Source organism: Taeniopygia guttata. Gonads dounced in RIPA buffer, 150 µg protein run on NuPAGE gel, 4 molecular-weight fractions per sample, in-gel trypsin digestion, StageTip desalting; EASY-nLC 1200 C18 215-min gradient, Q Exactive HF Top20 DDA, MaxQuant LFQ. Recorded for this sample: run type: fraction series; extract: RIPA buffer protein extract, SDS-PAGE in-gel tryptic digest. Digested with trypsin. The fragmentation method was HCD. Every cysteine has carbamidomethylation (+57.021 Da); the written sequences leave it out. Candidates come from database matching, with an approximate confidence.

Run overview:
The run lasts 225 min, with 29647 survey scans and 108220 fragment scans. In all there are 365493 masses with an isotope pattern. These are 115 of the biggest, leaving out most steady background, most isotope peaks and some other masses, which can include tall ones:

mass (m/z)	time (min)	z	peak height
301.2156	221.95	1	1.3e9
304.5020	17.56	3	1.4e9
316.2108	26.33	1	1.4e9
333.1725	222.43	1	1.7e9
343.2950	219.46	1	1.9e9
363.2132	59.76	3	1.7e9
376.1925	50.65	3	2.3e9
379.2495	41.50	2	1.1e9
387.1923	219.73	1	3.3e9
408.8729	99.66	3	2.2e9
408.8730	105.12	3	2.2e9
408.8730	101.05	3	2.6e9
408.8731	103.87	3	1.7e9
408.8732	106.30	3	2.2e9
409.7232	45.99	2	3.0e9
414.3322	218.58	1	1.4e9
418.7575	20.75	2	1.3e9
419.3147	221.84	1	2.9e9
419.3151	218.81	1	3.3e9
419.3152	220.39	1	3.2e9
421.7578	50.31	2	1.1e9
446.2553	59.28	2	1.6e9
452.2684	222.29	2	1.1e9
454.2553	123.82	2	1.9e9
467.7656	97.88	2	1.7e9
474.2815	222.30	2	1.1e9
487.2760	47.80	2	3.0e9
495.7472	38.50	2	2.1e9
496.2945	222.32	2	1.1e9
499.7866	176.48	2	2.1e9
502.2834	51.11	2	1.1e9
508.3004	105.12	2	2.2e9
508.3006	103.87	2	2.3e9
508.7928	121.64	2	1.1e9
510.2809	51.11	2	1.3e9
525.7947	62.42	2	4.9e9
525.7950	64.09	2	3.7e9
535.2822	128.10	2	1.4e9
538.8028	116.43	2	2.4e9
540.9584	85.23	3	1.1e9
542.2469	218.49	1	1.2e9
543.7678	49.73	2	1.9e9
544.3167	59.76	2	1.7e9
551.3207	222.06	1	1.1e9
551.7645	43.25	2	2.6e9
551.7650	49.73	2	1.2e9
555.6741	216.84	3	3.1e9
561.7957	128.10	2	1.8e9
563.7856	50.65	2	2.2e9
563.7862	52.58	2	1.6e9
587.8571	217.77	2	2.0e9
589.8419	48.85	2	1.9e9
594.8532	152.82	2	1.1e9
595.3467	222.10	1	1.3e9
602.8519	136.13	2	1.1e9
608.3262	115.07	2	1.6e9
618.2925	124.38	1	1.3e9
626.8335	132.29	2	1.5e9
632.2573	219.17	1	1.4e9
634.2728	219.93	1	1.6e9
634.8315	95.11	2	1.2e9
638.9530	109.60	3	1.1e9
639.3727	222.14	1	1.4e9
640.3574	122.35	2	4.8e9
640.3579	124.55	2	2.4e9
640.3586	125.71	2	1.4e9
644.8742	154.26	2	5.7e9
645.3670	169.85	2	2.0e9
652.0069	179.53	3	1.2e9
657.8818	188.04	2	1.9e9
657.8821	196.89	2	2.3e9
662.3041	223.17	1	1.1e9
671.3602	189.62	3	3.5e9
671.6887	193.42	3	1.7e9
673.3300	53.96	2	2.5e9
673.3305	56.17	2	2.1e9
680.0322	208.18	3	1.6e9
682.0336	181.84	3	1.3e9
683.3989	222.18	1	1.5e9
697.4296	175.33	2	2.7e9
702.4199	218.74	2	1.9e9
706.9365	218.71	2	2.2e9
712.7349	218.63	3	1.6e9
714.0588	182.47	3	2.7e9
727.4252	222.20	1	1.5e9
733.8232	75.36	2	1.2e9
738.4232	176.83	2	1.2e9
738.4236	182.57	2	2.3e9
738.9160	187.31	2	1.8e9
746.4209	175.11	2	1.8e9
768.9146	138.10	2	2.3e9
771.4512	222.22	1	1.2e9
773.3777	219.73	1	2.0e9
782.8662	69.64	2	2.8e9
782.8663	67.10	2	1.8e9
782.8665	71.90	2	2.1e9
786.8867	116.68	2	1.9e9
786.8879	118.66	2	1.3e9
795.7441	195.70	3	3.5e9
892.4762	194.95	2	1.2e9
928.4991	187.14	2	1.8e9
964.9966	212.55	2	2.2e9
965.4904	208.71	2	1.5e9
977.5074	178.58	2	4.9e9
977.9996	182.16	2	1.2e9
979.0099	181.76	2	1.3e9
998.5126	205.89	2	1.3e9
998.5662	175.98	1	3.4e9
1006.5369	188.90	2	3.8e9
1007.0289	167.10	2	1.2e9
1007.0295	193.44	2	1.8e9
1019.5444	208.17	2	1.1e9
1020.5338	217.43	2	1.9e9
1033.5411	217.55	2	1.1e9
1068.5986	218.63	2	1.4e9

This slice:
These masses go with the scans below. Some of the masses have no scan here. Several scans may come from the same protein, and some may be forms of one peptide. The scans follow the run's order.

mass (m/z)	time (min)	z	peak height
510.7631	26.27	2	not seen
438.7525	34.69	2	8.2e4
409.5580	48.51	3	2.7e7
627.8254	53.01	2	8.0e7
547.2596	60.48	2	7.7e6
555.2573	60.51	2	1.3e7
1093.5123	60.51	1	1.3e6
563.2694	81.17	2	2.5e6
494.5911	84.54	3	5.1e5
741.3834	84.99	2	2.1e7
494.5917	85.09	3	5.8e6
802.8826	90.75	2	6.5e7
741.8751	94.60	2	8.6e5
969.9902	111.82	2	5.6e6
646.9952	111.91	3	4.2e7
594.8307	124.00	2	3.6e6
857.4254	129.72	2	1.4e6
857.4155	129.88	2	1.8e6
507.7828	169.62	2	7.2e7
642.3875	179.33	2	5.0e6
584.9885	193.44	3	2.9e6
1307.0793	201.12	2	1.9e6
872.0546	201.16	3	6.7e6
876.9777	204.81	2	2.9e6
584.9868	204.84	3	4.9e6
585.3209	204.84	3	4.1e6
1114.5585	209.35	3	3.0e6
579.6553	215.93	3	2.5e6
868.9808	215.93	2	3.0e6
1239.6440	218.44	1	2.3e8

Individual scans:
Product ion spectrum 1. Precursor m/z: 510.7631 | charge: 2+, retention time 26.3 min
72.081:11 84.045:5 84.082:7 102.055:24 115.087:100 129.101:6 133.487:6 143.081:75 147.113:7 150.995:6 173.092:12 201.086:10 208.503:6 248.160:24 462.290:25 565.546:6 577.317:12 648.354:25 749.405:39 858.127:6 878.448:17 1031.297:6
Sequence: AAETADTITK (firm, 99%)
Marked peaks:
147.11 → y1
248.16 → y2
462.29 → y4
577.32 → y5
648.35 → y6
749.41 → y7
878.45 → y8
143.08 → b2
129.10 → y1-H2O
115.09 → a2
173.09 → internal TA
201.09 → internal AE
84.05 → E-H2O immonium
84.08 → K-NH3 immonium
102.06 → E immonium

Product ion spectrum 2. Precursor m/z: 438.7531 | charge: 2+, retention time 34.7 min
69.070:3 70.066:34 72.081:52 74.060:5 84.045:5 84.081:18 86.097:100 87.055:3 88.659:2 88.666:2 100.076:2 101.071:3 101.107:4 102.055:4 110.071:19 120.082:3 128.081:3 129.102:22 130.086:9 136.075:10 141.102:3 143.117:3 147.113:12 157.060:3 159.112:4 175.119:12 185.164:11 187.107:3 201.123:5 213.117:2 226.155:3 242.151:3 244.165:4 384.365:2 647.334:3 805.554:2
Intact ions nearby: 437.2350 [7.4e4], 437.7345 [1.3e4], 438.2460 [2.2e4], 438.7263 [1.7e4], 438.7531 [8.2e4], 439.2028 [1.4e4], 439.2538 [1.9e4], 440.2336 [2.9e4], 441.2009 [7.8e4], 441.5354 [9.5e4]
Sequence: no reliable match

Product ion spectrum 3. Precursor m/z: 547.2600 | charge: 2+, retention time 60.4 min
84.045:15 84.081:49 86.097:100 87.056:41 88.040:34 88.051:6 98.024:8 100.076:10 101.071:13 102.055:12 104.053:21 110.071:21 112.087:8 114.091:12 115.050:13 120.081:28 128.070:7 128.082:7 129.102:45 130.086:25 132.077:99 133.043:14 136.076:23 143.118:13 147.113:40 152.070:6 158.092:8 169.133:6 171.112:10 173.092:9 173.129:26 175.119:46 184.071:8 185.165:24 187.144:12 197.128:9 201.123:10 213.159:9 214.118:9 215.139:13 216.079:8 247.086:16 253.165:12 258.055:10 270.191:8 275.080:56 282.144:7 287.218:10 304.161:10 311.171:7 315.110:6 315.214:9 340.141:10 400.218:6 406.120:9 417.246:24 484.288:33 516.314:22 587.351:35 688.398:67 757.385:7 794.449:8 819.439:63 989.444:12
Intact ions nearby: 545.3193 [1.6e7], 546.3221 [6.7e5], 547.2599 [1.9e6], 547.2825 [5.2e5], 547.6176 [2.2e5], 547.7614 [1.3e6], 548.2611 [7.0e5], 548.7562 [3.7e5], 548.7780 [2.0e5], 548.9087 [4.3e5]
Sequence: NCMTAVLER (firm, 99%)
Marked peaks:
175.12 → y1
304.16 → y2
417.25 → y3
516.31 → y4
587.35 → y5
688.40 → y6
819.44 → y7
275.08 → b2
406.12 → b3
158.09 → y1-NH3
400.22 → y3-NH3
258.06 → b2-NH3
87.06 → a1
247.09 → a2
143.12 → internal AV-CO
171.11 → internal AV
173.09 → internal TA
185.17 → internal VL-CO
213.16 → internal VL
84.05 → E-H2O immonium
86.10 → L/I immonium
102.06 → E immonium
104.05 → M immonium
112.09 → R-NH3 immonium
133.04 → C(cam) immonium

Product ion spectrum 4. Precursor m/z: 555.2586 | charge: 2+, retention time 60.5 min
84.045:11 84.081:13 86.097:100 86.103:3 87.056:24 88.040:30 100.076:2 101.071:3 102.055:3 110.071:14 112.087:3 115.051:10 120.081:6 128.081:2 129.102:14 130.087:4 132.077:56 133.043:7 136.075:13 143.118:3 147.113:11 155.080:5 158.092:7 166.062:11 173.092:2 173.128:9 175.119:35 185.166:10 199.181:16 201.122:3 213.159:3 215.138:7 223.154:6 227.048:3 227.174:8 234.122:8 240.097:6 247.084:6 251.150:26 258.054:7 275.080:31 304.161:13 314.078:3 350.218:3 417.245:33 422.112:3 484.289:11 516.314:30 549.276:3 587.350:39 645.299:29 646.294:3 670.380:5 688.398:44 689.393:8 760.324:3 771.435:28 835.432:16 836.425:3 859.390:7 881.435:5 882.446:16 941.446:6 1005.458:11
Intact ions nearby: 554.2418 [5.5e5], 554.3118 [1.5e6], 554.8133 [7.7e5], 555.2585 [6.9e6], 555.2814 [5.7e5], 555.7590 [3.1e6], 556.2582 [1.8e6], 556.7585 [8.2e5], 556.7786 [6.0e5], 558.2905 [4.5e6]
Compared with scan 3, this peptide measures about 16.00 Da heavier. Recurring here: that scan's b2, y1, y2, y3, y4, y5 and y6. Moved by the same mass: that scan's b3 to 422.11, y7 to 835.43.
Sequence: NCM[+15.9949]TAVLER (firm, 99%)
Marked peaks:
175.12 → y1
304.16 → y2
417.25 → y3
516.31 → y4
587.35 → y5
688.40 → y6
835.43 → y7
275.08 → b2
422.11 → b3
158.09 → y1-NH3
670.38 → y6-H2O
771.44 → y7-CH4SO
258.05 → b2-NH3
87.06 → a1
247.08 → a2
155.08 → internal TA-H2O
173.09 → internal TA
185.17 → internal VL-CO
213.16 → internal VL
84.05 → E-H2O immonium
86.10 → L/I immonium
102.06 → E immonium
112.09 → R-NH3 immonium
133.04 → C(cam) immonium

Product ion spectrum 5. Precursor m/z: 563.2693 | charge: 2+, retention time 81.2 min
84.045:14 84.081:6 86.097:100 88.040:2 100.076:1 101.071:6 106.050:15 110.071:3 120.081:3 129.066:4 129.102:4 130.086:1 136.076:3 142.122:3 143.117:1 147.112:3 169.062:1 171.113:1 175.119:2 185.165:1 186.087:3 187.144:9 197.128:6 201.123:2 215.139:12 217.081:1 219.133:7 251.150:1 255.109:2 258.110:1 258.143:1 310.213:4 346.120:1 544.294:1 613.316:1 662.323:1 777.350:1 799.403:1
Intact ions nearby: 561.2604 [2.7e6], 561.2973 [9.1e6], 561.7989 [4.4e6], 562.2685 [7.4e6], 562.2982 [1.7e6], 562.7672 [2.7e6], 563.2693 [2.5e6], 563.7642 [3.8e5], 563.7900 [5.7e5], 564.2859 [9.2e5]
Sequence: no reliable match

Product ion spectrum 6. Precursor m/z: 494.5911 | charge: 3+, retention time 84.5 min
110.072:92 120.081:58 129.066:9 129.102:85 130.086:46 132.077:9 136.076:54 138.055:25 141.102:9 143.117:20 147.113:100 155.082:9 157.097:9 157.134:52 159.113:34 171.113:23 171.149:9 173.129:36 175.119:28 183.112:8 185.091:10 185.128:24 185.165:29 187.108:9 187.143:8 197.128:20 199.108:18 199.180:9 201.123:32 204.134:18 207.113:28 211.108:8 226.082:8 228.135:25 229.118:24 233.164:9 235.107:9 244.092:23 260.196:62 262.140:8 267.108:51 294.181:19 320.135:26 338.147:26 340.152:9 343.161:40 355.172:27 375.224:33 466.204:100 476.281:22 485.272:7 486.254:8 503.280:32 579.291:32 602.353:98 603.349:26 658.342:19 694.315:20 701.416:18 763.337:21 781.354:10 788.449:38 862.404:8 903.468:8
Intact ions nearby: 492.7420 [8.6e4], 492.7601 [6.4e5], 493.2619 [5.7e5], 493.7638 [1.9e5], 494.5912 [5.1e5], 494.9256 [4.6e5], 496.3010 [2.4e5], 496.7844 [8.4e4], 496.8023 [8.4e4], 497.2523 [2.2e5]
Sequence: HEAQLDSVVQDLK (firm, 99%)
Marked peaks:
147.11 → y1
260.20 → y2
375.22 → y3
503.28 → y4
602.35 → y5
701.42 → y6
788.45 → y7
903.47 → y8
267.11 → b2
338.15 → b3
466.20 → b4
579.29 → b5
694.32 → b6
781.35 → b7
129.10 → y1-H2O
130.09 → y1-NH3
485.27 → y4-H2O
486.25 → y4-NH3
320.14 → b3-H2O
763.34 → b7-H2O
862.40 → b8-H2O
159.11 → internal SV-CO
187.11 → internal SV
201.12 → internal LD-CO
228.14 → internal VQ
229.12 → internal LD
244.09 → internal QD
343.16 → internal VQD
110.07 → H immonium

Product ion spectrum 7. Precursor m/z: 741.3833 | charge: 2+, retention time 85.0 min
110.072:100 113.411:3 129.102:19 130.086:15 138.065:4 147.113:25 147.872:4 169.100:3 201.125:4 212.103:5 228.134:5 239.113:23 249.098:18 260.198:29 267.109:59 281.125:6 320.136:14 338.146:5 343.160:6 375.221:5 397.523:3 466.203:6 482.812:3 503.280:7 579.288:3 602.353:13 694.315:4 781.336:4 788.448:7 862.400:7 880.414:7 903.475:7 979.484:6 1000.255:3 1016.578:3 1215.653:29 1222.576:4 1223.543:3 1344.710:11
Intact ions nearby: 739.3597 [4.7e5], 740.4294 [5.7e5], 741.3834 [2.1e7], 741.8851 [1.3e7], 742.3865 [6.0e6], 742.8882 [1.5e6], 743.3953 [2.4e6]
The same neutral mass as scan 6, at another charge and at about the same time. Shared peaks include scan 6's b7, y1, y2, y3, y4, y5, y7 and y8.
Sequence: HEAQLDSVVQDLK (firm, 99%)
Marked peaks:
147.11 → y1
260.20 → y2
375.22 → y3
503.28 → y4
602.35 → y5
788.45 → y7
903.48 → y8
1016.58 → y9
1215.65 → y11
1344.71 → y12
267.11 → b2
338.15 → b3
466.20 → b4
579.29 → b5
694.32 → b6
781.34 → b7
880.41 → b8
979.48 → b9
1222.58 → b11
129.10 → y1-H2O
130.09 → y1-NH3
249.10 → b2-H2O
320.14 → b3-H2O
862.40 → b8-H2O
239.11 → a2
228.13 → internal VQ
343.16 → internal VQD
110.07 → H immonium

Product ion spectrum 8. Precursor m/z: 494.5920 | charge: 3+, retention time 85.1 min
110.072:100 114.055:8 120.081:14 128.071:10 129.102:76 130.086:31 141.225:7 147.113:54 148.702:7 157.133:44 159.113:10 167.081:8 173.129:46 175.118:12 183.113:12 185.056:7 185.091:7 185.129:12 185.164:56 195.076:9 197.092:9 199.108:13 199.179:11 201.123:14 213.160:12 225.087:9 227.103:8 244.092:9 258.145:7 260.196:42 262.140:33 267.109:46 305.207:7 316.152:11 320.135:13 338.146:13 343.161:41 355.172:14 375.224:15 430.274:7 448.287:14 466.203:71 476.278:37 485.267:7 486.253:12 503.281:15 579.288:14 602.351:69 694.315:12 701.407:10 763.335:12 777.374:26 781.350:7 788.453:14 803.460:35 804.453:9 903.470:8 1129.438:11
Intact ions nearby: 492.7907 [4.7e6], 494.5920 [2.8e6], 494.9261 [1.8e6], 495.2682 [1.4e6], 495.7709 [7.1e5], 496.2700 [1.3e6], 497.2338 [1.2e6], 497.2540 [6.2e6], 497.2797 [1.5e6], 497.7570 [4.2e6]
Same neutral mass as scan 7, in a different charge state and at about the same time. Shared peaks include that scan's b7, y1, y2, y3, y4, y5, y7 and y8.
Sequence: HEAQLDSVVQDLK (firm, 99%)
Marked peaks:
147.11 → y1
260.20 → y2
375.22 → y3
503.28 → y4
602.35 → y5
788.45 → y7
903.47 → y8
267.11 → b2
338.15 → b3
466.20 → b4
579.29 → b5
694.32 → b6
781.35 → b7
129.10 → y1-H2O
130.09 → y1-NH3
485.27 → y4-H2O
486.25 → y4-NH3
320.14 → b3-H2O
763.34 → b7-H2O
244.09 → internal QD
316.15 → internal LDS
343.16 → internal VQD
110.07 → H immonium

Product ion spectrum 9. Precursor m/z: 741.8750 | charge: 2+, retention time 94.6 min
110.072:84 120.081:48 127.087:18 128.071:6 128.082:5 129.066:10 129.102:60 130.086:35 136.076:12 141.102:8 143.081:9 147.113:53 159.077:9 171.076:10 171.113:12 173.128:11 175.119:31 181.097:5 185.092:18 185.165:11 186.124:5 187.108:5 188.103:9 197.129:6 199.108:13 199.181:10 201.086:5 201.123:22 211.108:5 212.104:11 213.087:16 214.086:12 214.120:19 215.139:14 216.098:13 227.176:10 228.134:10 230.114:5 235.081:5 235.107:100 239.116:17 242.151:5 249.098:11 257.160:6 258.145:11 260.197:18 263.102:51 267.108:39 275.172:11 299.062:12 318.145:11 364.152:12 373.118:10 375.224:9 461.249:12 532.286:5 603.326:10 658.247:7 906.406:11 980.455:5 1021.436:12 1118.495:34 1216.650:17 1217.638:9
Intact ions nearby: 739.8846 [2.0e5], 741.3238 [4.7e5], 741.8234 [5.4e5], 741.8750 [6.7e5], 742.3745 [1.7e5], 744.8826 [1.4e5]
Sequence: HEAQLDSVVQ[+0.9840]DLK (tentative, 45%); else HEAQ[+0.9840]LDSVVQDLK (speculative, 25%)
The site of the modification is ambiguous.
Marked peaks, assuming the first:
147.11 → y1
260.20 → y2
375.22 → y3
1216.65 → y11
267.11 → b2
129.10 → y1-H2O
130.09 → y1-NH3
249.10 → b2-H2O
239.12 → a2
110.07 → H immonium

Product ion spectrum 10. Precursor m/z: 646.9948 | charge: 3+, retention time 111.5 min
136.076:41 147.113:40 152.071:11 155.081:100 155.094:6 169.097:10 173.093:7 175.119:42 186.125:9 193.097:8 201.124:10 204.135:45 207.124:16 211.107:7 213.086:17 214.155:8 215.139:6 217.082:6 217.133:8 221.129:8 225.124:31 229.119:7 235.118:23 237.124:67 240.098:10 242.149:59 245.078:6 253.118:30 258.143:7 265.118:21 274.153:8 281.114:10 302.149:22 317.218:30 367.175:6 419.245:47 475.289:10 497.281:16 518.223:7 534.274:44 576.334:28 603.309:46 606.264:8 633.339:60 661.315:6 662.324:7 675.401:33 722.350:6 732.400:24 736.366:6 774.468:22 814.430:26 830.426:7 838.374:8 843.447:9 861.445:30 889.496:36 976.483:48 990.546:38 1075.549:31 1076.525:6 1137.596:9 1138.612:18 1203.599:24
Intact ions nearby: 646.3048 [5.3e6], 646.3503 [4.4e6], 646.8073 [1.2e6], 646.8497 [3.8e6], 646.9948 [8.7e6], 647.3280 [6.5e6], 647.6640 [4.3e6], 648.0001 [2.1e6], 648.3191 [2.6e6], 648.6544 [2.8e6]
Sequence: LQQTQHQVDEVVDIMR (firm, 99%)
Marked peaks:
175.12 → y1
419.25 → y3
534.27 → y4
633.34 → y5
732.40 → y6
861.45 → y7
976.48 → y8
1075.55 → y9
1203.60 → y10
242.15 → b2
736.37 → b6
843.45 → y7-H2O
662.32 → y11-NH3²⁺
225.12 → b2-NH3
214.16 → a2
367.18 → internal TQH
Probable second peptide in the scan: GPFTDVVTTNLK, 2+, precursor 646.35. Ions: y1 147.11, b2 155.08, b3 302.15, y4 475.29, b5 518.22, y5 576.33, y6 675.40, y7 774.47, y8 889.50, y9 990.55

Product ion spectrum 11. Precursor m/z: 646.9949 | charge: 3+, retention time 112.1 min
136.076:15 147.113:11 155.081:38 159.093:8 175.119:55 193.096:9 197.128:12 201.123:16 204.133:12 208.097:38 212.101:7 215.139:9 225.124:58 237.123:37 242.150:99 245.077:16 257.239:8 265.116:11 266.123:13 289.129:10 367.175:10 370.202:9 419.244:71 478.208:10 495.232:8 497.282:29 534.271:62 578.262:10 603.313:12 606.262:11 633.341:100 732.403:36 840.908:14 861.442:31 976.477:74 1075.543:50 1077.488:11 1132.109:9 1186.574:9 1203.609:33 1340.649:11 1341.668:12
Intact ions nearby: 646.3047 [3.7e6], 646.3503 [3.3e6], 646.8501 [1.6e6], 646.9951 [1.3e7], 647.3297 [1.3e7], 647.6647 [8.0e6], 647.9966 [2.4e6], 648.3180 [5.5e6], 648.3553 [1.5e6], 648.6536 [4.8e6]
The same precursor as scan 10. Recurring here: scan 10's y3, y4, y5, y6, y7, y8, y9 and y10.
Sequence: LQQTQHQVDEVVDIMR (firm, 99%)
Marked peaks:
175.12 → y1
419.24 → y3
534.27 → y4
633.34 → y5
732.40 → y6
861.44 → y7
976.48 → y8
1075.54 → y9
1203.61 → y10
1340.65 → y11
242.15 → b2
370.20 → b3
289.13 → y2-NH3
1186.57 → y10-NH3
840.91 → y14-NH3²⁺
225.12 → b2-NH3
245.08 → internal DE
266.12 → internal QH
367.18 → internal TQH
495.23 → internal QTQH

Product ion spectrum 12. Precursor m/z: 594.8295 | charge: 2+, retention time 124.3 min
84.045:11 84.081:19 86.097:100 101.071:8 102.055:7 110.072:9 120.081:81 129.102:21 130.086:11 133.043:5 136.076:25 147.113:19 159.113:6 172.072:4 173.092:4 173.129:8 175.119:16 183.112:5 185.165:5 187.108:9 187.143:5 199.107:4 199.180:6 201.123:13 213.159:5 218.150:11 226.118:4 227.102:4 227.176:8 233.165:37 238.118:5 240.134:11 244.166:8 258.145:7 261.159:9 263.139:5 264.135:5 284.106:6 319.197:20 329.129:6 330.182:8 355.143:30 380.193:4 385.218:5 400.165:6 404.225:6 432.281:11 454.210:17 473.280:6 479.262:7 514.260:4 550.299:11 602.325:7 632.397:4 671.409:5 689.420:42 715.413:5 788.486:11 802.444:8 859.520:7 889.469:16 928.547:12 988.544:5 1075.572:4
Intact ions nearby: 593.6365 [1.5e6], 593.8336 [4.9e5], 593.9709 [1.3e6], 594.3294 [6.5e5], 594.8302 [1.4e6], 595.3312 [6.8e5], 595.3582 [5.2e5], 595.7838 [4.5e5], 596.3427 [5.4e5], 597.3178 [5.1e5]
Sequence: LSVSSLEANLR (good, 90%)
Marked peaks:
175.12 → y1
473.28 → y4
602.33 → y5
715.41 → y6
802.44 → y7
889.47 → y8
988.54 → y9
1075.57 → y10
201.12 → b2
385.22 → y3-NH3
183.11 → b2-H2O
173.13 → a2
84.05 → E-H2O immonium
86.10 → L/I immonium
102.06 → E immonium

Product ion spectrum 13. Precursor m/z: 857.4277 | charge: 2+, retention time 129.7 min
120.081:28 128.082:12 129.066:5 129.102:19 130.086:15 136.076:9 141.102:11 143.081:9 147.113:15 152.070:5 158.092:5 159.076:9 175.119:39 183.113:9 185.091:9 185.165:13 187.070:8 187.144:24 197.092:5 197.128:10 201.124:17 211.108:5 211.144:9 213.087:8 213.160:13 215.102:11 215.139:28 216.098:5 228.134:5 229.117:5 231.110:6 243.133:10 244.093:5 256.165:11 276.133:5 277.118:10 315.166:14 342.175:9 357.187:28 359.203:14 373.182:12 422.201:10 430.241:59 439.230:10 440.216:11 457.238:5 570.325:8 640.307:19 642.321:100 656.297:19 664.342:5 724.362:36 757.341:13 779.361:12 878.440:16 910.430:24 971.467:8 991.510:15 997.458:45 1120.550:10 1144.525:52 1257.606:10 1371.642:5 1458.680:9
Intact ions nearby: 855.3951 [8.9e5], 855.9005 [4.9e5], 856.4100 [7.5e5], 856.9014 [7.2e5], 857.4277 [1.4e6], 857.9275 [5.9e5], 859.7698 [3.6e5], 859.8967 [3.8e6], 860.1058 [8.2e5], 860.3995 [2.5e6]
Sequence: AAISNLFSGEPTSYTR (firm, 99%)
Marked peaks:
175.12 → y1
439.23 → y3
724.36 → y6
910.43 → y8
997.46 → y9
1144.53 → y10
1257.61 → y11
1371.64 → y12
1458.68 → y13
143.08 → b2
256.17 → b3
457.24 → b5
570.33 → b6
158.09 → y1-NH3
422.20 → y3-NH3
440.22 → b5-NH3
315.17 → internal ISN
120.08 → F immonium
136.08 → Y immonium

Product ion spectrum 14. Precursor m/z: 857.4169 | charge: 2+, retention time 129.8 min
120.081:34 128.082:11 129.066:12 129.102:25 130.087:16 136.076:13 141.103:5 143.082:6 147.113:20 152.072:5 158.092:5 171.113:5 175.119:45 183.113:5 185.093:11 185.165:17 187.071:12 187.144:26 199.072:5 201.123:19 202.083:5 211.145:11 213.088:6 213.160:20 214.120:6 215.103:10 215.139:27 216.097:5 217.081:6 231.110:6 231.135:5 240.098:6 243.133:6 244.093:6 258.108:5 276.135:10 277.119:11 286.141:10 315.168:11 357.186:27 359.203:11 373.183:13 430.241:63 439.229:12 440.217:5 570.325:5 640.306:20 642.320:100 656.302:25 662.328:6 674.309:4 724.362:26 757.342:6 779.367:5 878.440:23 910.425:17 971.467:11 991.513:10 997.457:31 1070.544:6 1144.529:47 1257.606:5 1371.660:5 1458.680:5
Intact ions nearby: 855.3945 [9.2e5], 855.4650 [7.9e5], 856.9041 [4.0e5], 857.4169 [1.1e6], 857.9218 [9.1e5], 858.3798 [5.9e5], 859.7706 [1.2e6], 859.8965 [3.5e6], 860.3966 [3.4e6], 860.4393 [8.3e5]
The same precursor as scan 13 and at about the same time. The peaks in common include scan 13's y3, y6, y8, y9, y10, y11, y12 and y13.
Sequence: AAISNLFSGEPTSYTR (good, 90%)
Marked peaks:
175.12 → y1
439.23 → y3
724.36 → y6
910.43 → y8
997.46 → y9
1144.53 → y10
1257.61 → y11
1371.66 → y12
1458.68 → y13
143.08 → b2
570.33 → b6
158.09 → y1-NH3
440.22 → b5-NH3
286.14 → internal PTS
315.17 → internal ISN
120.08 → F immonium
136.08 → Y immonium

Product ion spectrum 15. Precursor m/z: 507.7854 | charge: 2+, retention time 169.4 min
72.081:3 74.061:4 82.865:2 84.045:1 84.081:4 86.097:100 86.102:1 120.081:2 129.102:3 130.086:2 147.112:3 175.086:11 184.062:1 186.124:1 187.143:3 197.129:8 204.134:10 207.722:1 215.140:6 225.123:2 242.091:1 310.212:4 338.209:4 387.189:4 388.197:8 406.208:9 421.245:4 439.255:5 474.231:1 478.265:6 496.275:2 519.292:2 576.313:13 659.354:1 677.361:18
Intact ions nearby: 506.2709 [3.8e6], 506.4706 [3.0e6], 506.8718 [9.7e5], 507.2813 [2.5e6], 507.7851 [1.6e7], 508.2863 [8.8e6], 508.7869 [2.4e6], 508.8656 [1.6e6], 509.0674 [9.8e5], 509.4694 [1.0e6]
Sequence: unknown

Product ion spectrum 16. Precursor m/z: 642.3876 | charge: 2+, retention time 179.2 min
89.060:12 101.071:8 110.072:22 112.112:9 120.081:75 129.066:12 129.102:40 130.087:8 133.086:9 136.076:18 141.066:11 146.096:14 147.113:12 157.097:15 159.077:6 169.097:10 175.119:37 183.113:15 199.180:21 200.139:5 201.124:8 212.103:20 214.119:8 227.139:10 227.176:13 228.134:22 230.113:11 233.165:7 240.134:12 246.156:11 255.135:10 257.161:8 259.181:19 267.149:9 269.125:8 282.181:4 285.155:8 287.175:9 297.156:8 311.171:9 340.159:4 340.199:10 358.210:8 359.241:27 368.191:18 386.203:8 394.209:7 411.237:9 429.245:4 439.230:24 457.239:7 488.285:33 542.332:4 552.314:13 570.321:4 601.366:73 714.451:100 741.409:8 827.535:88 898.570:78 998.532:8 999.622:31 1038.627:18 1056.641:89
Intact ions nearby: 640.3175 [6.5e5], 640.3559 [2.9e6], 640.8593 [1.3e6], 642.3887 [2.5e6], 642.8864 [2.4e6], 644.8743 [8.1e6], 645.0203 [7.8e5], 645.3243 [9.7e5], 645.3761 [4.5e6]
Sequence: AGVGTAILLELAR (firm, 99%)
Marked peaks:
175.12 → y1
246.16 → y2
359.24 → y3
488.29 → y4
601.37 → y5
714.45 → y6
827.54 → y7
898.57 → y8
999.62 → y9
1056.64 → y10
129.07 → b2
228.13 → b3
285.16 → b4
386.20 → b5
457.24 → b6
570.32 → b7
1038.63 → b11
267.15 → b4-H2O
368.19 → b5-H2O
439.23 → b6-H2O
552.31 → b7-H2O
101.07 → a2
200.14 → a3
257.16 → a4
358.21 → a5
429.25 → a6
542.33 → a7
129.10 → internal GV-CO
141.07 → internal GT-H2O
157.10 → internal GV
159.08 → internal GT
199.18 → internal IL-CO
212.10 → internal GTA-H2O
214.12 → internal GVG
227.18 → internal IL
230.11 → internal GTA

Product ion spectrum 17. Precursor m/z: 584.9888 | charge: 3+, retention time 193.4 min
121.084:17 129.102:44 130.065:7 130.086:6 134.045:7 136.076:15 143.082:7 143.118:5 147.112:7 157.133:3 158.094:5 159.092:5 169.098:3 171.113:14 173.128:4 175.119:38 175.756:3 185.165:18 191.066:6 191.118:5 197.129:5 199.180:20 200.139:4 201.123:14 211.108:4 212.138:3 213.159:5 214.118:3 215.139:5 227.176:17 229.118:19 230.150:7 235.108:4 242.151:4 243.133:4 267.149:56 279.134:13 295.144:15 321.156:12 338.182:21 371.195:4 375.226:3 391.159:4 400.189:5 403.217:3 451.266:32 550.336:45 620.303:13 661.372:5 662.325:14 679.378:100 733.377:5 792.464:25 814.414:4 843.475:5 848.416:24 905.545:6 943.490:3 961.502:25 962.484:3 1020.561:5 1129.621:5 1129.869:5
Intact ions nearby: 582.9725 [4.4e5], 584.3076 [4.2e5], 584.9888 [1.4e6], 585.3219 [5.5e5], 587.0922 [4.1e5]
Sequence: TKQDFIDLIEVIYR (firm, 98%)
Marked peaks:
175.12 → y1
338.18 → y2
451.27 → y3
550.34 → y4
679.38 → y5
792.46 → y6
905.55 → y7
230.15 → b2
620.30 → b5
848.42 → b7
961.50 → b8
158.09 → y1-NH3
321.16 → y2-NH3
661.37 → y5-H2O
212.14 → b2-H2O
943.49 → b8-H2O
185.17 → internal VI-CO
199.18 → internal LI-CO
201.12 → internal ID-CO
213.16 → internal VI
215.14 → internal IE-CO
227.18 → internal LI
229.12 → internal ID
243.13 → internal IE
391.16 → internal QDF
136.08 → Y immonium

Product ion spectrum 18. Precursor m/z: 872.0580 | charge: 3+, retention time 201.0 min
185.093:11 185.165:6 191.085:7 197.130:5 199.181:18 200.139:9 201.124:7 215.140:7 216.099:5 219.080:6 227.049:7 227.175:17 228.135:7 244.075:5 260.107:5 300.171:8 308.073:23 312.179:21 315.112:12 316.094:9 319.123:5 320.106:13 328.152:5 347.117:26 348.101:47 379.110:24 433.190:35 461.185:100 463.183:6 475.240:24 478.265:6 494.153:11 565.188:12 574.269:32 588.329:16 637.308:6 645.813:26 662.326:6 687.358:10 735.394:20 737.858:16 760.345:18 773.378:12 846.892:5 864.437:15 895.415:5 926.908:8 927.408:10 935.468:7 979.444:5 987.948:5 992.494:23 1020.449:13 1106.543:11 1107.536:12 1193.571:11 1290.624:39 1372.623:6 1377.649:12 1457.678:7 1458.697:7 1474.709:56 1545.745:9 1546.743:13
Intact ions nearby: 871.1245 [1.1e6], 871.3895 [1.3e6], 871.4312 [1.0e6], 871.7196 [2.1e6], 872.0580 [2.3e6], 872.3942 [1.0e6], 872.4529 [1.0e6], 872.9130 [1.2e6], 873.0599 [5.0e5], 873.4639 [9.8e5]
Sequence: CGFLLWCMAPSPSNGAEFLYHR isolated at M+1 (good, 90%)
Marked peaks:
312.18 → y2
475.24 → y3
588.33 → y4
735.39 → y5
864.44 → y6
935.47 → y7
992.49 → y8
1106.54 → y9
1193.57 → y10
1290.62 → y11
645.81 → y11²⁺
1377.65 → y12
1474.71 → y13
737.86 → y13²⁺
1545.75 → y14
773.38 → y14²⁺
637.31 → y11-NH3²⁺
1457.68 → y13-NH3
347.12 → b3-H2O
1546.74 → y14 iso1

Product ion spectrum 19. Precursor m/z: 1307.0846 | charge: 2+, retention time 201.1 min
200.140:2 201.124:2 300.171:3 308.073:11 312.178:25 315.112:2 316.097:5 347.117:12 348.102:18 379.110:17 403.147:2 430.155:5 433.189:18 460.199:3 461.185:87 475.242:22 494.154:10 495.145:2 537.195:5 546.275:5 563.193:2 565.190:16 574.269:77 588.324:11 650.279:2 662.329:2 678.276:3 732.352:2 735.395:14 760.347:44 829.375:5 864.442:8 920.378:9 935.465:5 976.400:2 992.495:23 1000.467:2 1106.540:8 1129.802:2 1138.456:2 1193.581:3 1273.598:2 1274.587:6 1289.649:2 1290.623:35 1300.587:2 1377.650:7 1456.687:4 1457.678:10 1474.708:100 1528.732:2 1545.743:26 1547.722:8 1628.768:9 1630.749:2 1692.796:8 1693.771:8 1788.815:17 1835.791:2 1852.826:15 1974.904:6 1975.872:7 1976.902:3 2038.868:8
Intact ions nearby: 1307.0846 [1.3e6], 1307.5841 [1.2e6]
Sequence: CGFLLWCMAPSPSNGAEFLYHR (good, 90%)
Marked peaks:
312.18 → y2
475.24 → y3
588.32 → y4
735.40 → y5
864.44 → y6
935.47 → y7
992.50 → y8
1106.54 → y9
1193.58 → y10
1290.62 → y11
1377.65 → y12
1474.71 → y13
1545.74 → y14
1273.60 → y11-NH3
1456.69 → y13-H2O
1457.68 → y13-NH3
1528.73 → y14-NH3
347.12 → b3-H2O
460.20 → b4-H2O
300.17 → internal LW

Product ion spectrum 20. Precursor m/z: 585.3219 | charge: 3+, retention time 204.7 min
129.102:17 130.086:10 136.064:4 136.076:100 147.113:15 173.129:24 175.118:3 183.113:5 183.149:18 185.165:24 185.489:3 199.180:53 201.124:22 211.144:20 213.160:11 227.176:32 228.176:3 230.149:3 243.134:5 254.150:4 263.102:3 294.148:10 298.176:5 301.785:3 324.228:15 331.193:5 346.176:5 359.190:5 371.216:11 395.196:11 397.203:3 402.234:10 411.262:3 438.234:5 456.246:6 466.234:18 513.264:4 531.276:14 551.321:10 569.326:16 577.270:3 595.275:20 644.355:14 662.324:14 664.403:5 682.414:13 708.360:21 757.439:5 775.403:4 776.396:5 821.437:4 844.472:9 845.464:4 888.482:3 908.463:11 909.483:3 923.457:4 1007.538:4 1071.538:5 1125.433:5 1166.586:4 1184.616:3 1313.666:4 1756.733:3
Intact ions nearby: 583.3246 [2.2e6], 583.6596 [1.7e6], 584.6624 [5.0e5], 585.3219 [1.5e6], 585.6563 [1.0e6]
Sequence: ISASPLLYSLLEATM[+15.9949]K isolated at M+1 (firm, 99%)
Marked peaks:
147.11 → y1
294.15 → y2
395.20 → y3
466.23 → y4
595.28 → y5
708.36 → y6
821.44 → y7
908.46 → y8
1071.54 → y9
1184.62 → y10
201.12 → b2
359.19 → b4
456.25 → b5
569.33 → b6
682.41 → b7
845.46 → b8
129.10 → y1-H2O
130.09 → y1-NH3
230.15 → y2-CH4SO
402.23 → y4-CH4SO
531.28 → y5-CH4SO
577.27 → y5-H2O
346.18 → y6-NH3²⁺
844.47 → y8-CH4SO
1007.54 → y9-CH4SO
183.11 → b2-H2O
254.15 → b3-H2O
438.23 → b5-H2O
551.32 → b6-H2O
664.40 → b7-H2O
173.13 → a2
183.15 → internal PL-CO
199.18 → internal LL-CO
211.14 → internal PL
227.18 → internal LL
243.13 → internal LE
298.18 → internal SPL
324.23 → internal PLL
411.26 → internal SPLL
136.08 → Y immonium

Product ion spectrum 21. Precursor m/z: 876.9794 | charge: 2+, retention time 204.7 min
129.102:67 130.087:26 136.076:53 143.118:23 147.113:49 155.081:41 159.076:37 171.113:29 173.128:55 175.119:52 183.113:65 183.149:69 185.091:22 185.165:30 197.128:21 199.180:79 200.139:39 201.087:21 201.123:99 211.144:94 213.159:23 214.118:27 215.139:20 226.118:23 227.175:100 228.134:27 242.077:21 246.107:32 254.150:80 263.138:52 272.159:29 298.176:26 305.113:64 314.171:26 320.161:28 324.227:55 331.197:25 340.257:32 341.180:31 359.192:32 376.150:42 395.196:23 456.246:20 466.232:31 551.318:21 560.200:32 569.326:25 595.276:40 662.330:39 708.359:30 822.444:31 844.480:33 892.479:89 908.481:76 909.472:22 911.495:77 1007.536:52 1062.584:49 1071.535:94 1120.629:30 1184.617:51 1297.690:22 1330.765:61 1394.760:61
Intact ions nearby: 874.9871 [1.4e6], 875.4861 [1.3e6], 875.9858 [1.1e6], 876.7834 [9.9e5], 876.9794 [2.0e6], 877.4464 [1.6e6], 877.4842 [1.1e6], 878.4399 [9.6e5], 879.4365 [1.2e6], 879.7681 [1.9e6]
Sequence: ISASPLLYSLLEATM[+15.9949]K (firm, 99%)
Marked peaks:
147.11 → y1
395.20 → y3
466.23 → y4
595.28 → y5
708.36 → y6
908.48 → y8
1071.54 → y9
1184.62 → y10
1297.69 → y11
1394.76 → y12
201.12 → b2
272.16 → b3
359.19 → b4
456.25 → b5
569.33 → b6
129.10 → y1-H2O
130.09 → y1-NH3
844.48 → y8-CH4SO
1007.54 → y9-CH4SO
1120.63 → y10-CH4SO
1330.77 → y12-CH4SO
183.11 → b2-H2O
254.15 → b3-H2O
341.18 → b4-H2O
551.32 → b6-H2O
173.13 → a2
331.20 → a4
246.11 → internal SAS
298.18 → internal SPL
314.17 → internal LEA
324.23 → internal PLL
136.08 → Y immonium

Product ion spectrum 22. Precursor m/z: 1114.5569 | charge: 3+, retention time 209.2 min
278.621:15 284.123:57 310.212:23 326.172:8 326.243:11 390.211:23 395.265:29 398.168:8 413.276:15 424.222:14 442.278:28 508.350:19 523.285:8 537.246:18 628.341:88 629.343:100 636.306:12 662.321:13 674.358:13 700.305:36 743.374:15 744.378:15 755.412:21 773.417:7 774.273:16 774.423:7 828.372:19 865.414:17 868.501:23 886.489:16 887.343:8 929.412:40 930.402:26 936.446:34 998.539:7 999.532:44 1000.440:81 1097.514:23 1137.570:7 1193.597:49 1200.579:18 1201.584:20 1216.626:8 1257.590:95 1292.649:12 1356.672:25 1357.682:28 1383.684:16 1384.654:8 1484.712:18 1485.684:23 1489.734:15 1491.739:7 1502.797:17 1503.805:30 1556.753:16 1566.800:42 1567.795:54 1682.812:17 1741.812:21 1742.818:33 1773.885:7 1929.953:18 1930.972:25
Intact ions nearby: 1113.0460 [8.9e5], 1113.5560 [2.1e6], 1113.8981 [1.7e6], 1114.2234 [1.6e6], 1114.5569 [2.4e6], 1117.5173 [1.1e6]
Sequence: VLLSICSLLTDCNPADPLVGSIATQYM[+15.9949]TNR isolated at M+3 (good, 90%)
Marked peaks:
390.21 → y3
537.25 → y4
700.31 → y5
828.37 → y6
929.41 → y7
1000.44 → y8
1200.58 → y10
1257.59 → y11
1356.67 → y12
1566.80 → y14
326.24 → b3
413.28 → b4
773.42 → b7
1489.73 → b13
636.31 → y5-CH4SO
865.41 → y7-CH4SO
1193.60 → y11-CH4SO
1502.80 → y14-CH4SO
395.27 → b4-H2O
508.35 → b5-H2O
755.41 → b7-H2O
868.50 → b8-H2O
1357.68 → b12-H2O
284.12 → internal PAD
310.21 → internal PLV
326.17 → internal DPL
398.17 → internal NPAD
774.42 → b7 iso1
1201.58 → y10 iso1
1503.81 → y14-CH4SO iso1
1567.80 → y14 iso1

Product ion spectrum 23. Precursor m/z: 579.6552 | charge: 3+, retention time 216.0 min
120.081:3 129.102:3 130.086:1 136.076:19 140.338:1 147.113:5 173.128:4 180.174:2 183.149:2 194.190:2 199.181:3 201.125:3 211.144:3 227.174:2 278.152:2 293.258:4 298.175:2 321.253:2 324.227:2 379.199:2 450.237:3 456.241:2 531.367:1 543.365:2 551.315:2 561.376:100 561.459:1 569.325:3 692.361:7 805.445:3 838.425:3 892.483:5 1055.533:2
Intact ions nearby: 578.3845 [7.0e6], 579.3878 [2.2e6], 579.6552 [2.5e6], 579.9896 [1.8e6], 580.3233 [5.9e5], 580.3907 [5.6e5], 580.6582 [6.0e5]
Against scan 21, the neutral mass is about 16.00 Da lighter. Shared peaks include scan 21's b2, b5, b6 and y1. Shifted by that mass: that scan's y3 to 379.20, y4 to 450.24, y6 to 692.36, y8 to 892.48, y9 to 1055.53.
Sequence: ISASPLLYSLLEATMK (firm, 99%)
Marked peaks:
147.11 → y1
278.15 → y2
379.20 → y3
450.24 → y4
692.36 → y6
805.45 → y7
892.48 → y8
1055.53 → y9
201.13 → b2
456.24 → b5
569.33 → b6
129.10 → y1-H2O
130.09 → y1-NH3
551.32 → b6-H2O
173.13 → a2
298.18 → internal SPL
324.23 → internal PLL
136.08 → Y immonium

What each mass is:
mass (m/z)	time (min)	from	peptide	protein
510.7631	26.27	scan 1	AAETADTITK	REEP5
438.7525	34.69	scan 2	unassigned	-
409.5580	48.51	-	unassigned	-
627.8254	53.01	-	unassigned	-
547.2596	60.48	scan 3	NCMTAVLER	REEP5
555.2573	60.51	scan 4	NCM[+15.9949]TAVLER	REEP5
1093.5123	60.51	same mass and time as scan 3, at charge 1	NCMTAVLER	REEP5
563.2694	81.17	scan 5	unassigned	-
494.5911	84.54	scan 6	HEAQLDSVVQDLK	REEP5
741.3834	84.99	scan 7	HEAQLDSVVQDLK	REEP5
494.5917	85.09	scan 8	HEAQLDSVVQDLK	REEP5
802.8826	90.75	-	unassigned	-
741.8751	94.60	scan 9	HEAQLDSVVQ[+0.9840]DLK (only a guess)	REEP5, if the peptide is right
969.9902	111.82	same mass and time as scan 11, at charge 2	LQQTQHQVDEVVDIMR	VAMP3
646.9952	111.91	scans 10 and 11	LQQTQHQVDEVVDIMR	VAMP3
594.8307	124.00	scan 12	LSVSSLEANLR	TFRC
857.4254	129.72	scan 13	AAISNLFSGEPTSYTR	TFRC
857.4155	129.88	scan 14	AAISNLFSGEPTSYTR	TFRC
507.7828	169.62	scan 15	unassigned	-
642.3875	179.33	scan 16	AGVGTAILLELAR	TFRC
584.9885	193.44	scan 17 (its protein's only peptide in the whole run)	TKQDFIDLIEVIYR	TXNL4B (rests on one peptide)
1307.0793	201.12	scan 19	CGFLLWCMAPSPSNGAEFLYHR	REEP5
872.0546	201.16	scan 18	CGFLLWCMAPSPSNGAEFLYHR isolated at M+1	REEP5
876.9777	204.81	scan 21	ISASPLLYSLLEATM[+15.9949]K	TFRC
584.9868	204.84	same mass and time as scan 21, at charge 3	ISASPLLYSLLEATM[+15.9949]K	TFRC
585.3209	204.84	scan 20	ISASPLLYSLLEATM[+15.9949]K isolated at M+1	TFRC
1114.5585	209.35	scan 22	VLLSICSLLTDCNPADPLVGSIATQYM[+15.9949]TNR isolated at M+3	UBE2E1
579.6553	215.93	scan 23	ISASPLLYSLLEATMK	TFRC
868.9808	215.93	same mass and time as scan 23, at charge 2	ISASPLLYSLLEATMK	TFRC
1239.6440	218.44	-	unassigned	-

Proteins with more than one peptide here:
- Scans 1, 3, 4, 6, 7, 8, 18 and 19: 4 peptides of Receptor expression-enhancing protein (REEP5, B5G1U7). These scans cover residues 17-25, 118-139, 148-160 and 163-172 of its 189 residues. Scan 9 may belong here too.
- Scans 12, 13, 14, 16, 20, 21 and 23: 4 peptides of Transferrin receptor protein 1 (TFRC, A0A674GYL2). These scans cover residues 6-21, 146-156, 431-443 and 508-523 of its 776 residues.